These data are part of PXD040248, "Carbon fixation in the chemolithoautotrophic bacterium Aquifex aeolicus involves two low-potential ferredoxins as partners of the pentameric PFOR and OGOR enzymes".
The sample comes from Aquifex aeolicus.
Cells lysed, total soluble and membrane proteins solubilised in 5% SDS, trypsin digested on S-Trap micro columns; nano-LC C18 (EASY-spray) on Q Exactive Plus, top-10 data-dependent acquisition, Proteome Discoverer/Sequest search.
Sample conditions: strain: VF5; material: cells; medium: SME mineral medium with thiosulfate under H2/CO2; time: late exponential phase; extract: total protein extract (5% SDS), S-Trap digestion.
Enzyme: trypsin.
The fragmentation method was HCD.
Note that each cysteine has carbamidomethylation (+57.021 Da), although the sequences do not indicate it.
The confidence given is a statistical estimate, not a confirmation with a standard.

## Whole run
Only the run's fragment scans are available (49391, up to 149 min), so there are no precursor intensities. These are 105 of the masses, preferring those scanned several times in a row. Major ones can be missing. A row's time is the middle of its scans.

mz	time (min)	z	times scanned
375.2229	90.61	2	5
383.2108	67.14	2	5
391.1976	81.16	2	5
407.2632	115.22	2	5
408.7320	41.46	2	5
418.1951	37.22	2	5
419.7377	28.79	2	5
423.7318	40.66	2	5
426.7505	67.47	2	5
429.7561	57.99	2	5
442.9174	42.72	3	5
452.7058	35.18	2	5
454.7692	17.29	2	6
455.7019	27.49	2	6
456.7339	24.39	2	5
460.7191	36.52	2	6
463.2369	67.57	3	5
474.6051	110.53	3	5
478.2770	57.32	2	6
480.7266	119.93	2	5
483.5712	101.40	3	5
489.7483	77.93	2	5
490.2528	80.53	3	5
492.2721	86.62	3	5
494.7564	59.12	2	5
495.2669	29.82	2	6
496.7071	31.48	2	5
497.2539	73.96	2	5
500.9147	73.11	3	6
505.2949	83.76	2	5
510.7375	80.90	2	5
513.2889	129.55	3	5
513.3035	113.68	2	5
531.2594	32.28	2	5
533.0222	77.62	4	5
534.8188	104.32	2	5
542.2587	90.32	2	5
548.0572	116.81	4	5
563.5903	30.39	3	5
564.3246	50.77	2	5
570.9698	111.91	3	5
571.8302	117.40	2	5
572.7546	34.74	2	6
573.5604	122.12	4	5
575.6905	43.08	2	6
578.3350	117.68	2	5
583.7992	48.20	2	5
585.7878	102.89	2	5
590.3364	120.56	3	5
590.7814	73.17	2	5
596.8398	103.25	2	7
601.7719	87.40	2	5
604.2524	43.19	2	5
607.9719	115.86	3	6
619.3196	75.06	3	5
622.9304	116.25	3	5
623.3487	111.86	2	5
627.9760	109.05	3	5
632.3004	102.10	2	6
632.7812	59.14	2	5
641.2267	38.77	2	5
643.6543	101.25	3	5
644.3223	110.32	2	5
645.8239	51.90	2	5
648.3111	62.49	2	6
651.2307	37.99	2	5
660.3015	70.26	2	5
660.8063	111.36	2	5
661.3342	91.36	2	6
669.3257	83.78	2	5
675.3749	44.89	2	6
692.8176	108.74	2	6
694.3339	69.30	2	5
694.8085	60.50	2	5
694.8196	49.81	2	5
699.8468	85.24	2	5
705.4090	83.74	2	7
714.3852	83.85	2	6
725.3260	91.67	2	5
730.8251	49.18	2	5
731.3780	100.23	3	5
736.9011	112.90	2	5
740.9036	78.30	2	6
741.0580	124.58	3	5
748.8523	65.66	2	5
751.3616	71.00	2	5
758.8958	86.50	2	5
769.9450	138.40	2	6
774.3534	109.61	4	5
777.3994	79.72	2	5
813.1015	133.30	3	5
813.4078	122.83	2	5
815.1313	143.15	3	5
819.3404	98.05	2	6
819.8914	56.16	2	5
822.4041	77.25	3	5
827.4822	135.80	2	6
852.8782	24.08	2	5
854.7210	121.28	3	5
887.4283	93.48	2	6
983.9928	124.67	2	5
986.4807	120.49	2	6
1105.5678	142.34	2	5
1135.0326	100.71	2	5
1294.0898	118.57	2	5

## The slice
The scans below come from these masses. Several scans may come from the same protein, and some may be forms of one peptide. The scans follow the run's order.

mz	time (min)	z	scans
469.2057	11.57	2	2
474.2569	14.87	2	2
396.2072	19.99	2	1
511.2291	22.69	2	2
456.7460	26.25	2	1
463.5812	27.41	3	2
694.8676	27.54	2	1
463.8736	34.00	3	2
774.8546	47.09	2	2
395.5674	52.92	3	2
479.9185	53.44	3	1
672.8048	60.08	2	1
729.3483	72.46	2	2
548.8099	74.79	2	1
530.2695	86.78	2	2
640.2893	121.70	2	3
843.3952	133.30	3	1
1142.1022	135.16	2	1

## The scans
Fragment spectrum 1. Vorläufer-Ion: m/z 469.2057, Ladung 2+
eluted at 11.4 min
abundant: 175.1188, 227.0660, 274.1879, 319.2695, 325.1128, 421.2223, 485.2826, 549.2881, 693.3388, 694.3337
Top hit: EDGSQM(ox)VR (high)
From: Uncharacterized lipoprotein aq_615 (aq_615, O66867)
Fragment annotation: 421.22 y3, 227.07 b2-H2O, 693.34 y6, 549.29 y4, 274.19 y2, 175.12 y1, 485.28 y4-CH4SO

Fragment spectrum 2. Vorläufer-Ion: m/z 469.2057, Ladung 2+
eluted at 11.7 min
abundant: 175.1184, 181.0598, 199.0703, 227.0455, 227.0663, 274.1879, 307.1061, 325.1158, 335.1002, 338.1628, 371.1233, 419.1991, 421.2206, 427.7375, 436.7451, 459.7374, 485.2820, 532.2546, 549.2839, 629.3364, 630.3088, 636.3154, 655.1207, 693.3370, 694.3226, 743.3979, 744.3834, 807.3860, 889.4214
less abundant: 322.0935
The same precursor as scan 1 and at about the same time. The peaks in common include scan 1's y1, y2, y3, y4 and y6.
Top hit: EDGSQM(ox)VR (high)
From: Uncharacterized lipoprotein aq_615 (aq_615, O66867)
Fragment annotation: 421.22 y3, 227.07 b2-H2O, 549.28 y4, 175.12 y1, 693.34 y6, 629.34 y6-CH4SO, 274.19 y2, 485.28 y4-CH4SO, 532.25 y4-NH3, 636.32 y5, 371.12 b4-H2O, 338.16 y6-H2O 2+

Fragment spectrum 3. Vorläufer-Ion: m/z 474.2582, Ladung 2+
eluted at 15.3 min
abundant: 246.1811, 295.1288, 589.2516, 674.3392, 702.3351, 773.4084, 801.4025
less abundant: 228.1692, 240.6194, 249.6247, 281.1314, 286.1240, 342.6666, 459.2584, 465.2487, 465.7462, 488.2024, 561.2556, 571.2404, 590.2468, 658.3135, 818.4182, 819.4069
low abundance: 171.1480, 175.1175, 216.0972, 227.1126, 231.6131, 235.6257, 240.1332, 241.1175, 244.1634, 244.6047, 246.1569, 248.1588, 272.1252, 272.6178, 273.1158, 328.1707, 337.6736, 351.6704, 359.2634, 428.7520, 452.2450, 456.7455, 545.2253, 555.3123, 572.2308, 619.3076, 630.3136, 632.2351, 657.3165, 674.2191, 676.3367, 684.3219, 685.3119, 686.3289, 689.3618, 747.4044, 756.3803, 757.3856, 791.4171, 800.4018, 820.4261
Top hit: RGNCTLVK (high)
From: Uncharacterized lipoprotein aq_615 (aq_615, O66867)
Fragment annotation: 702.34 b6, 801.40 b7, 773.41 a7, 589.25 b5, 674.34 a6, 246.18 y2, 295.13 b5 2+, 286.12 b5-H2O 2+, 571.24 b5-H2O, 342.67 b6-H2O 2+, 465.75 parent-NH3 2+, 488.20 b4, 561.26 a5, 228.17 y2-H2O, 465.25 parent-H2O 2+, 351.67 b6 2+, 685.31 b6-NH3, 244.60 b4 2+, 359.26 y3, 328.17 b3, 684.32 b6-H2O

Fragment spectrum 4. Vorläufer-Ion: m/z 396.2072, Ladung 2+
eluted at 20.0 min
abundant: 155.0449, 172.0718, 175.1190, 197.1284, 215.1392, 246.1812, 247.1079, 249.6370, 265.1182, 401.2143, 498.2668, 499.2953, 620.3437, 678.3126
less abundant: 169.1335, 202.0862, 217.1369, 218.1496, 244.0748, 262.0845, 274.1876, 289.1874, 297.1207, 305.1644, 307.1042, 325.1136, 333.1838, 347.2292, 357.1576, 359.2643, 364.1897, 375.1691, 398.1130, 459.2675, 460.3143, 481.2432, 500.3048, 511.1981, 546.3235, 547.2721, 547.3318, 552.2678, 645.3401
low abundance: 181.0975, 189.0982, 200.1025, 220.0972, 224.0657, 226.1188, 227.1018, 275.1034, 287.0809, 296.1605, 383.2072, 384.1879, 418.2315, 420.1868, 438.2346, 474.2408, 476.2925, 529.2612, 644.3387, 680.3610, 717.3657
Compared with scan 3, the neutral mass is about 156.10 Da lighter. Recurring here: scan 3's y2 and y3. Moved by the same mass: that scan's b3 to 172.07 (b2 here).
Top hit: GNCTLVK (high)
From: Uncharacterized lipoprotein aq_615 (aq_615, O66867)
Fragment annotation: 620.34 y5, 246.18 y2, 155.04 b2-NH3, 172.07 b2, 460.31 y4, 359.26 y3, 717.37 y6-NH3

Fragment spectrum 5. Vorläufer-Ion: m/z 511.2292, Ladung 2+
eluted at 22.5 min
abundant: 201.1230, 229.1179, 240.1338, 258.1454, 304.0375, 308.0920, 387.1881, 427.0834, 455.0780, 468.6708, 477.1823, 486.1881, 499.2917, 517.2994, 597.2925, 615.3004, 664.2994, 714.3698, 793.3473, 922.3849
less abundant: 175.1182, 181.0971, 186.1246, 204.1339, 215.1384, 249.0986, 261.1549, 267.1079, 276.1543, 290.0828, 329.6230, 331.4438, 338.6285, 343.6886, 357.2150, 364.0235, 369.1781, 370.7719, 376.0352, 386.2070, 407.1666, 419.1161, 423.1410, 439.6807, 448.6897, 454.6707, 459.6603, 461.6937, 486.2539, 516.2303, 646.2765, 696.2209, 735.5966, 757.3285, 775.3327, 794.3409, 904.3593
Top hit: VEEKEVCE (high)
From: Uncharacterized lipoprotein aq_615 (aq_615, O66867)
Fragment annotation: 201.12 a2, 229.12 b2, 793.35 y6, 308.09 y2, 922.38 y7, 387.19 int. EEK, 615.30 b5, 714.37 b6, 597.29 b5-H2O, 664.30 y5, 516.23 int. EEKE, 775.33 y6-H2O, 369.18 int. EEK-H2O, 486.25 b4, 407.17 y3, 290.08 y2-H2O, 904.36 y7-H2O, 461.69 y7 2+, 357.22 int. KEV, 646.28 y5-H2O

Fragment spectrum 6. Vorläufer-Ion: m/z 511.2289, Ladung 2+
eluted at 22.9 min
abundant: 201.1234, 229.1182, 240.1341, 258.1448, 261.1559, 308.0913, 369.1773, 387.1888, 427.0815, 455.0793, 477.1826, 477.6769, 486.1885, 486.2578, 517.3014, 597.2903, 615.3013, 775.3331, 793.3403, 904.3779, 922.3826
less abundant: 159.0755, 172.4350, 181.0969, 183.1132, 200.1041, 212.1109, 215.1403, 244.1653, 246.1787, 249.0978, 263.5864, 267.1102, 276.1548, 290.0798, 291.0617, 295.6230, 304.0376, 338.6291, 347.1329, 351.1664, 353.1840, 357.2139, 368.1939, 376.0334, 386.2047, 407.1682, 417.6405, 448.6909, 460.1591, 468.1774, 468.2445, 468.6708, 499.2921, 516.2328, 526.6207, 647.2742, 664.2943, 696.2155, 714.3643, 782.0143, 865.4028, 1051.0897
The same precursor as scan 5 and at about the same time. Recurring here: scan 5's b2, b4, b5, b6, y2, y5, y6 and y7.
Top hit: VEEKEVCE (high)
From: Uncharacterized lipoprotein aq_615 (aq_615, O66867)
Fragment annotation: 201.12 a2, 229.12 b2, 793.34 y6, 308.09 y2, 922.38 y7, 615.30 b5, 775.33 y6-H2O, 597.29 b5-H2O, 387.19 int. EEK, 486.26 b4, 369.18 int. EEK-H2O, 904.38 y7-H2O, 714.36 b6, 468.24 b4-H2O, 664.29 y5, 516.23 int. EEKE, 290.08 y2-H2O, 647.27 y5-NH3, 357.21 int. KEV

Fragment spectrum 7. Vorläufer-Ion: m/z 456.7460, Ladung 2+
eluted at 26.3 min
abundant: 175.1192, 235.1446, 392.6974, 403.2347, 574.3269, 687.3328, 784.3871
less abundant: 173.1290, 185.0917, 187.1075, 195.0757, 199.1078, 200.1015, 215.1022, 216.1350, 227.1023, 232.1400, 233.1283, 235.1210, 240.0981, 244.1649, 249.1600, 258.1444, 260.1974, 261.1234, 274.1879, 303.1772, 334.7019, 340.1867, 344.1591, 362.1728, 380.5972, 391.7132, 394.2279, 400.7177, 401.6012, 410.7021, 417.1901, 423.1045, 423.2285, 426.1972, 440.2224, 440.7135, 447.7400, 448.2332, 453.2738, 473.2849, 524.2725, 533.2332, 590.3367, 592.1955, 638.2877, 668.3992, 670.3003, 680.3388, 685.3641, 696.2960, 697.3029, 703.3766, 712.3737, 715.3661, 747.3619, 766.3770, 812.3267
Top hit: KPYTFEK (high)
From: Transcriptional regulator (IclR family) (iclR, O66964)
Fragment annotation: 784.39 y6, 687.33 y5, 392.70 y6 2+, 524.27 y4, 448.23 parent-NH3 2+, 423.23 y3, 766.38 b6, 258.14 y2-H2O, 362.17 int. PYT, 344.16 int. PYT-H2O, 447.74 parent-H2O 2+

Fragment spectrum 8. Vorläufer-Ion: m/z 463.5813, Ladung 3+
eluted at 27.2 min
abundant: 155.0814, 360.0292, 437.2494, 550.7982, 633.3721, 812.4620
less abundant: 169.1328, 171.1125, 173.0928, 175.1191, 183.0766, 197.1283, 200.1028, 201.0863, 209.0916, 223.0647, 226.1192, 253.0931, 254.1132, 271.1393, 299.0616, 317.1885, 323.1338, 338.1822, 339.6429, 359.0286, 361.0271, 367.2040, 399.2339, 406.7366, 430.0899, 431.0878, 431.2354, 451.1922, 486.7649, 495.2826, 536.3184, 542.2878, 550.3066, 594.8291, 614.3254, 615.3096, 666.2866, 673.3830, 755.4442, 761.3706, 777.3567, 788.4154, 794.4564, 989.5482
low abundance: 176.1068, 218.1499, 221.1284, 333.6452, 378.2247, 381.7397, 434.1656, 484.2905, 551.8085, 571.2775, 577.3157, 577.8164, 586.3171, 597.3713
Top hit: EAAQNNKPVVYR (high)
From: Uncharacterized lipoprotein aq_615 (aq_615, O66867)
Fragment annotation: 633.37 y5, 550.80 y9-NH3 2+, 437.25 y3, 536.32 y4, 175.12 y1, 173.09 a2, 183.08 b2-H2O, 338.18 y2, 594.83 y10 2+, 495.28 y8 2+, 200.10 int. AQ, 201.09 b2, 486.76 y8-NH3 2+, 317.19 y5 2+, 254.11 b3-H2O, 197.13 int. PV, 271.14 int. AAQ, 169.13 int. PV-CO, 989.55 y8, 586.32 y10-NH3 2+

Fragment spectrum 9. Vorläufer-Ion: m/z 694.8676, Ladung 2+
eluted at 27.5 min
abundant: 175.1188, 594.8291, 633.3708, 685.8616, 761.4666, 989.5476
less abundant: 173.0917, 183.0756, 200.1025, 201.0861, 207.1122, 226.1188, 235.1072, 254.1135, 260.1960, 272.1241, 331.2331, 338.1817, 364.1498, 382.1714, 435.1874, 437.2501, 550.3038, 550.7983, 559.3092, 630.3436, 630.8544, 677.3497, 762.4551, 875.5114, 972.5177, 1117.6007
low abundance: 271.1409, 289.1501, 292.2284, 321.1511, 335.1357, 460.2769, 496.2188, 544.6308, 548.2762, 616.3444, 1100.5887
Same neutral mass as scan 8, at another charge and at about the same time. Recurring here: scan 8's b2, y1, y2, y3, y5, y8 and y10 2+.
Top hit: EAAQNNKPVVYR (high)
From: Uncharacterized lipoprotein aq_615 (aq_615, O66867)
Fragment annotation: 633.37 y5, 685.86 parent-H2O 2+, 989.55 y8, 594.83 y10 2+, 175.12 y1, 761.47 y6, 875.51 y7, 338.18 y2, 201.09 b2, 550.80 y9-NH3 2+, 437.25 y3, 254.11 b3-H2O, 630.34 y11 2+, 972.52 y8-NH3, 1117.60 y9, 173.09 a2, 559.31 y9 2+, 200.10 int. AQ, 272.12 b3, 183.08 b2-H2O, 382.17 b4-H2O, 1100.59 y9-NH3, 321.15 y2-NH3, 616.34 y5-NH3, 271.14 int. AAQ, 496.22 b5-H2O

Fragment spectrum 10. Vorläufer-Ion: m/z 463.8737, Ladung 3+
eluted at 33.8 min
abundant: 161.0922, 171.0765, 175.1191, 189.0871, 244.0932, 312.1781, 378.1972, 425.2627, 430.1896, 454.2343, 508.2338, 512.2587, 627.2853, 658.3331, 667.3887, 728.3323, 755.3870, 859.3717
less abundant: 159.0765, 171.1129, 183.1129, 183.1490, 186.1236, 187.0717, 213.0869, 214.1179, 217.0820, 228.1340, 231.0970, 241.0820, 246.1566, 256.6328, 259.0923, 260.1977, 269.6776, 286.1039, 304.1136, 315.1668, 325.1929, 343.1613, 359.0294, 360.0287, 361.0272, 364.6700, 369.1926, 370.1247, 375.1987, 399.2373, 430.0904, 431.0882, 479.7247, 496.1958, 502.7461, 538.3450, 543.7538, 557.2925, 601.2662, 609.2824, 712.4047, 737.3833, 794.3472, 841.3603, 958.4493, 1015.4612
Top hit: unknown

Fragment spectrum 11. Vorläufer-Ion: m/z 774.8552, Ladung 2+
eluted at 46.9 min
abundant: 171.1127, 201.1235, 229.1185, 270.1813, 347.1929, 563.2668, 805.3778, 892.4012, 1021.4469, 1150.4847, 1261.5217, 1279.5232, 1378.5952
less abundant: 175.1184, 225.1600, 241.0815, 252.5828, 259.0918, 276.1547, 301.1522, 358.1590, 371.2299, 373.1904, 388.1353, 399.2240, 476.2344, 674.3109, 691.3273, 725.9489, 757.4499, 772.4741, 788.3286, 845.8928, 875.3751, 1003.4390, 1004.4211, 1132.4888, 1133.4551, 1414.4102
Top hit: GIVEEESNQSEAEK (high)
From: S-adenosylmethionine decarboxylase proenzyme (speH, O66615)
Fragment annotation: 1150.48 y10, 1279.52 y11, 171.11 b2, 1021.45 y9, 892.40 y8, 229.12 int. VE, 270.18 b3, 563.27 y5, 347.19 y3, 1378.60 y12, 201.12 int. VE-CO, 1261.52 y11-H2O, 259.09 int. EE, 476.23 y4, 691.33 y6, 399.22 b4, 276.15 y2, 241.08 int. EE-H2O, 358.16 int. VEE, 875.38 y8-NH3, 371.23 a4, 1133.46 y10-NH3, 388.14 int. EEE, 1003.44 y9-H2O, 1004.42 y9-NH3

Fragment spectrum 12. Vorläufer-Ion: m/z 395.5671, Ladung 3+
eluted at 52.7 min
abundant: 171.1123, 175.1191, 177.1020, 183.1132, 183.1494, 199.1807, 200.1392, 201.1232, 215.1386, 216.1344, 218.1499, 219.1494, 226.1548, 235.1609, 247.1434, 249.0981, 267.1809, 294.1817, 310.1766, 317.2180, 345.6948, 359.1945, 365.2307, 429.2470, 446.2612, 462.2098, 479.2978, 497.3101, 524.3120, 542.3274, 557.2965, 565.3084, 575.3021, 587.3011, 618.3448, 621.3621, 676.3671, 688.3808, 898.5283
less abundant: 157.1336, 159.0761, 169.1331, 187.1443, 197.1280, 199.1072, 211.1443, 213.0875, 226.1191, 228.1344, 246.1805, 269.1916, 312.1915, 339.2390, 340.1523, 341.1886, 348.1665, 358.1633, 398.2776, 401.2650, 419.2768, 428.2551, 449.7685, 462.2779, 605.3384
Top hit: ASKPILEEVAK (high)
From: Transcriptional regulator (IclR family) (iclR, O66964)
Fragment annotation: 688.38 y6, 575.30 y5, 200.14 y2-H2O, 218.15 y2, 898.53 y8, 497.31 b5, 446.26 y4, 479.30 b5-H2O, 317.22 y3, 201.12 y2-NH3, 557.30 y5-H2O, 449.77 y8 2+, 428.26 y4-H2O, 340.15 int. EEV-H2O, 339.24 int. KPI, 358.16 int. EEV, 159.08 b2

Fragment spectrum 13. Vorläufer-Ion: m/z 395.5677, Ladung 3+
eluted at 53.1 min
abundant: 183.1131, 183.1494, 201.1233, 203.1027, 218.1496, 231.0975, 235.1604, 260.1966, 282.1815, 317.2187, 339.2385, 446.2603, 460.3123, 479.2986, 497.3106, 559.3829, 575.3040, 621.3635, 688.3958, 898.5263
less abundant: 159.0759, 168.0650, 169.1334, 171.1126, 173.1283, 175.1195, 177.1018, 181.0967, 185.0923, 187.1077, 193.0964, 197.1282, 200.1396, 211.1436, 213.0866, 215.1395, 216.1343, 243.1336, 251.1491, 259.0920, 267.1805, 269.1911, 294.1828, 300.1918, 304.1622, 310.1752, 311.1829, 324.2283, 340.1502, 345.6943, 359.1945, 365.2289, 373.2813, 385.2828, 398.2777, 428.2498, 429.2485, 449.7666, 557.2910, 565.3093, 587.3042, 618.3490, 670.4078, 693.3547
The same precursor as scan 12 and at about the same time. Recurring here: that scan's b5, y2, y3, y4, y5, y6, y8 and y8 2+.
Top hit: ASKPILEEVAK (high)
From: Transcriptional regulator (IclR family) (iclR, O66964)
Fragment annotation: 575.30 y5, 218.15 y2, 688.40 y6, 898.53 y8, 497.31 b5, 446.26 y4, 317.22 y3, 201.12 y2-NH3, 479.30 b5-H2O, 339.24 int. KPI, 557.29 y5-H2O, 200.14 y2-H2O, 428.25 y4-H2O, 449.77 y8 2+, 300.19 y3-NH3, 159.08 b2, 324.23 int. PIL

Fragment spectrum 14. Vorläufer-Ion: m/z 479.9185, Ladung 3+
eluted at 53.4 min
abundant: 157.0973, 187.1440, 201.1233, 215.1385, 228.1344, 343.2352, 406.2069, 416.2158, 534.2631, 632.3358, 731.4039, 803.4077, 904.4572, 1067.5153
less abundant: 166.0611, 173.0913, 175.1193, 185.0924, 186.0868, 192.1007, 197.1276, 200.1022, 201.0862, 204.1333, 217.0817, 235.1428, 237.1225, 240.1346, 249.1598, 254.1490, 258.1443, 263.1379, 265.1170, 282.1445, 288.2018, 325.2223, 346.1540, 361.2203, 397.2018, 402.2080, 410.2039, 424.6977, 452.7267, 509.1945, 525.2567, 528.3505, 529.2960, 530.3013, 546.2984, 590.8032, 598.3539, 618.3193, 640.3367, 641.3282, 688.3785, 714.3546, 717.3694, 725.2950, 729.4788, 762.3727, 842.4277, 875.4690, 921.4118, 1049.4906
Top hit: GVTIYTDCGKPVK (high)
From: Lipoprotein (nlpD1, O66890)
Fragment annotation: 534.26 y9 2+, 1067.52 y9, 904.46 y8, 803.41 y7, 157.10 b2, 343.24 y3, 688.38 y6, 258.14 b3, 240.13 b3-H2O, 452.73 y8 2+, 325.22 y3-H2O, 641.33 y11 2+, 528.35 y5, 525.26 y9-H2O 2+, 402.21 y7 2+, 346.15 int. CGK, 590.80 y10 2+

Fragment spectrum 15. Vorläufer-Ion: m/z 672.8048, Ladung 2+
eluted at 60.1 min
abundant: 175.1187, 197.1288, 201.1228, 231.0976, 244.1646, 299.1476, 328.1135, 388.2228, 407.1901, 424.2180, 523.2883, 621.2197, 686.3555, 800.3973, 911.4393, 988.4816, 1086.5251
Top hit: EESAQNYVNYK (high)
From: Gamma carbonic anhydrase family protein (aq_1660, O67576)
Fragment annotation: 800.40 y6, 231.10 a2, 686.36 y5, 328.11 b3-H2O, 424.22 y3, 1086.53 y9, 911.44 y7-NH3, 523.29 y4, 407.19 y3-NH3

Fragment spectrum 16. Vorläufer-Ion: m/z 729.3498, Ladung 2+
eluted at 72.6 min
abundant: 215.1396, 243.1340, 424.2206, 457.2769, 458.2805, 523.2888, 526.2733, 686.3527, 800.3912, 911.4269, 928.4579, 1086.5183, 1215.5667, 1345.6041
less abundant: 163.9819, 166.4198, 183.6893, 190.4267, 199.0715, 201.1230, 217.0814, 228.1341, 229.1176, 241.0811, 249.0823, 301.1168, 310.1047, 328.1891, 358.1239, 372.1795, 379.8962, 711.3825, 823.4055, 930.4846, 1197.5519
Compared with scan 15, the neutral mass is about 113.09 Da heavier. The peaks in common include scan 15's y3, y4, y5, y6 and y9.
Top hit: IEESAQNYVNYK (high)
From: Gamma carbonic anhydrase family protein (aq_1660, O67576)
Fragment annotation: 215.14 a2, 243.13 b2, 1215.57 y10, 424.22 y3, 1086.52 y9, 928.46 y7, 523.29 y4, 911.43 y7-NH3, 686.35 y5, 800.39 y6, 1197.55 y10-H2O, 217.08 int. ES, 199.07 int. ES-H2O, 372.18 b3

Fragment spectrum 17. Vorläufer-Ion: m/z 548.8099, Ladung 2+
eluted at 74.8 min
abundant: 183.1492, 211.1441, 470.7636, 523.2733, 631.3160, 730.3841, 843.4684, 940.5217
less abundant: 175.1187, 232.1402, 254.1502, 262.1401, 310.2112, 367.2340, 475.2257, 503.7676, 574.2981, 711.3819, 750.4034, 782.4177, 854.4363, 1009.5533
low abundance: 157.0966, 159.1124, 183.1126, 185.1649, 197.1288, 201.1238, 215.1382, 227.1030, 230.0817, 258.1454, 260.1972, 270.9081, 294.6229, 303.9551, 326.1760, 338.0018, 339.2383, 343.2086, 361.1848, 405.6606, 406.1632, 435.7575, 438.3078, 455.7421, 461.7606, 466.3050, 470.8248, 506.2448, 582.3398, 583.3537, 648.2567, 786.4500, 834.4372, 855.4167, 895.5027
Top hit: GVPLVGVNEGR (high)
From: NAD kinase (nadK, O67055)
Fragment annotation: 730.38 y7, 631.32 y6, 183.15 int. PL-CO, 211.14 int. PL, 470.76 y9 2+, 843.47 y8, 940.52 y9, 475.23 y4, 310.21 int. VPL, 367.23 b4, 175.12 y1, 232.14 y2, 574.30 y5, 254.15 b3, 157.10 b2, 466.31 b5, 438.31 a5, 339.24 a4, 461.76 y9-H2O 2+, 361.18 y3, 197.13 int. VP

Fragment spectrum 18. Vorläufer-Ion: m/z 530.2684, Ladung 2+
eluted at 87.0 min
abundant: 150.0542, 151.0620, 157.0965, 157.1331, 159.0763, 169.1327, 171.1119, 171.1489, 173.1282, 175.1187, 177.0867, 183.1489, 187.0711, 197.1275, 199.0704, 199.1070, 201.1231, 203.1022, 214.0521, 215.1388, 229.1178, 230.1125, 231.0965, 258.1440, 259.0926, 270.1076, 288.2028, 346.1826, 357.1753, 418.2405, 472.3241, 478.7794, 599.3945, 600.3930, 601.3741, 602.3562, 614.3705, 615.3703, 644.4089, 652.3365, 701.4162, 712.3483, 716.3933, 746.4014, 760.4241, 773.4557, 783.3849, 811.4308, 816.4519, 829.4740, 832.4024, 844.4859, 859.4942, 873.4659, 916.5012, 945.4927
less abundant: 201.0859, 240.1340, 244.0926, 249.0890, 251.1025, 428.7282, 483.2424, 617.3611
Top hit: no confident match

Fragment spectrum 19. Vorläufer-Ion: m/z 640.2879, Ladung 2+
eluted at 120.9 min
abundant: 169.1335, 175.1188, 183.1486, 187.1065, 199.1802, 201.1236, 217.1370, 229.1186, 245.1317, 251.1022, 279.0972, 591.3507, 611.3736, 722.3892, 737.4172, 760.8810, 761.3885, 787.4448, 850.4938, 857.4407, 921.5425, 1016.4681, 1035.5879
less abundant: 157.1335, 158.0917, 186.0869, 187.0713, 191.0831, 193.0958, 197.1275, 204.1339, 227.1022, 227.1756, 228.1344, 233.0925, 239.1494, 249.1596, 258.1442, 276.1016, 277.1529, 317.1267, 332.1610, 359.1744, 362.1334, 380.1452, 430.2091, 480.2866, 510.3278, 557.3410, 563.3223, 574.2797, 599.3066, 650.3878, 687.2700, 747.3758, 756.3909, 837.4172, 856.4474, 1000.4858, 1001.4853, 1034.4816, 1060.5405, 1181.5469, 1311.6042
Top hit: unidentified

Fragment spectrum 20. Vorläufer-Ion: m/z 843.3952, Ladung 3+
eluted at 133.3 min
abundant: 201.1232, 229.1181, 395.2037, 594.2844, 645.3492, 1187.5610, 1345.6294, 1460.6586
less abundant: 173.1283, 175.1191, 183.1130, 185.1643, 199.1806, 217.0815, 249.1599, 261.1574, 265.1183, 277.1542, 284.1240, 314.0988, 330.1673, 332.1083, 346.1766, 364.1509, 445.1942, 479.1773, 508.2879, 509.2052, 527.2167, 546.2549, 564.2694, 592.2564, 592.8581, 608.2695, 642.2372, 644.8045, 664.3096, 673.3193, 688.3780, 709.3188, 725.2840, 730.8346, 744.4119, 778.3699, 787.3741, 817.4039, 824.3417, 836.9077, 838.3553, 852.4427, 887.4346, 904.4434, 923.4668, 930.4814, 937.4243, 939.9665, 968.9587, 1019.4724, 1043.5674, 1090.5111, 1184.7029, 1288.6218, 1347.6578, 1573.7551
Top hit: IDTDFYTVIDGTPADCVHLGYR (high)
From: 5'-nucleotidase SurE (surE, O67004)
Fragment annotation: 1187.56 y10, 594.28 y10 2+, 229.12 b2, 1460.66 y13, 201.12 a2, 1345.63 y12, 395.20 y3, 645.35 y5, 787.37 y14 2+, 904.44 y7, 508.29 y4, 332.11 int. DTD, 445.19 b4, 1019.47 y8, 479.18 int. DTDF, 1573.76 y14, 887.43 y16 2+, 730.83 y13 2+, 364.15 int. TDF, 673.32 y12 2+, 1090.51 y9, 217.08 int. DT, 175.12 y1, 1288.62 y11, 592.26 b5, 937.42 b8-H2O, 744.41 y6, 527.22 int. TDFY, 836.91 y15 2+, 284.12 int. PAD, 968.96 y17 2+, 564.27 a5, 778.37 y14-H2O 2+, 644.80 y11 2+, 838.36 b7-H2O, 664.31 y12-H2O 2+, 330.17 b3, 265.12 int. YT, 314.10 int. DTD-H2O

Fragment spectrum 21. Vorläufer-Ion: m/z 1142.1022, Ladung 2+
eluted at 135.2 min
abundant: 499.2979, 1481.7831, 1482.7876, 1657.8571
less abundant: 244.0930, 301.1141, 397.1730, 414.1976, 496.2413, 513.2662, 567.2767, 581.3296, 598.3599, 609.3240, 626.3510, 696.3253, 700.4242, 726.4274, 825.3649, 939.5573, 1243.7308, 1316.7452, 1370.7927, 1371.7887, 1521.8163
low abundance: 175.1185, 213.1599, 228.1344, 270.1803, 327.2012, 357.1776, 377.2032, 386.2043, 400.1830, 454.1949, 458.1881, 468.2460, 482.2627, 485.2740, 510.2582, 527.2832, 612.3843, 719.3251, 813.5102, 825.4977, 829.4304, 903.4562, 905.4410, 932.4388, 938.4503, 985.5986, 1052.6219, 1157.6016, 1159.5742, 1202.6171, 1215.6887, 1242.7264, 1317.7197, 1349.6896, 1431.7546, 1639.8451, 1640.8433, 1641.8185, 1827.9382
Top hit: VLNEGIPEDTYLNVNIPNLR (high)
From: 5'-nucleotidase SurE (surE, O67004)
Fragment annotation: 1657.86 y14, 499.30 y4, 513.27 b5, 301.11 int. NEG, 609.32 b6-NH3, 414.20 int. LNEG, 726.43 y6, 244.09 int. NE, 496.24 b5-NH3, 1316.75 y11, 598.36 a6, 626.35 b6, 327.20 b3, 1431.75 y12, 1640.84 y14-NH3, 228.13 int. LN, 829.43 y14 2+, 213.16 b2, 1052.62 y9, 1827.94 y16, 175.12 y1, 485.27 a5, 1215.69 y10, 825.50 y7, 612.38 y5, 357.18 int. LNE, 1639.85 y14-H2O, 719.33 int. PEDTYL

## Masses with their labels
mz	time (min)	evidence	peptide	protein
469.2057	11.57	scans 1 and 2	EDGSQM(ox)VR	aq_615
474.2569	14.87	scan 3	RGNCTLVK	aq_615
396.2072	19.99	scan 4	GNCTLVK	aq_615
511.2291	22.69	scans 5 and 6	VEEKEVCE	aq_615
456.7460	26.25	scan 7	KPYTFEK	iclR
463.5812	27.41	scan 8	EAAQNNKPVVYR	aq_615
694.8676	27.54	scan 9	EAAQNNKPVVYR	aq_615
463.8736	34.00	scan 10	unknown	-
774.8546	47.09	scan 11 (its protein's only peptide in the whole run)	GIVEEESNQSEAEK	speH (rests on one peptide)
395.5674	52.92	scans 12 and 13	ASKPILEEVAK	iclR
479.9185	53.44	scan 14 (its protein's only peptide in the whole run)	GVTIYTDCGKPVK	nlpD1 (rests on one peptide)
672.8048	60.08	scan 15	EESAQNYVNYK	Gamma carbonic anhydrase family protein (O67576)
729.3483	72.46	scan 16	IEESAQNYVNYK	Gamma carbonic anhydrase family protein (O67576)
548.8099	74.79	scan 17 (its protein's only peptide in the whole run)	GVPLVGVNEGR	nadK (rests on one peptide)
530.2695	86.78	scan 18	unknown	-
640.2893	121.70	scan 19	unknown	-
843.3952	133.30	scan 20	IDTDFYTVIDGTPADCVHLGYR	surE
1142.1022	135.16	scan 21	VLNEGIPEDTYLNVNIPNLR	surE

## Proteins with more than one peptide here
- Scans 1, 2, 3, 4, 5, 6, 8 and 9: 5 peptides of Uncharacterized lipoprotein aq_615 (aq_615, O66867). These scans cover residues 79-90, 92-99, 106-113 and 125-132 of its 132 residues.
- Scans 7, 12 and 13: 2 peptides of Transcriptional regulator (IclR family) (iclR, O66964). These scans cover residues 27-33 and 89-99 of its 257 residues.
- Scans 15 and 16: 2 peptides of Gamma carbonic anhydrase family protein (aq_1660, O67576). These scans cover residues 154-165 of its 172 residues.
- Scans 20 and 21: 2 peptides of 5'-nucleotidase SurE (surE, O67004). These scans cover residues 57-78 and 149-168 of its 251 residues.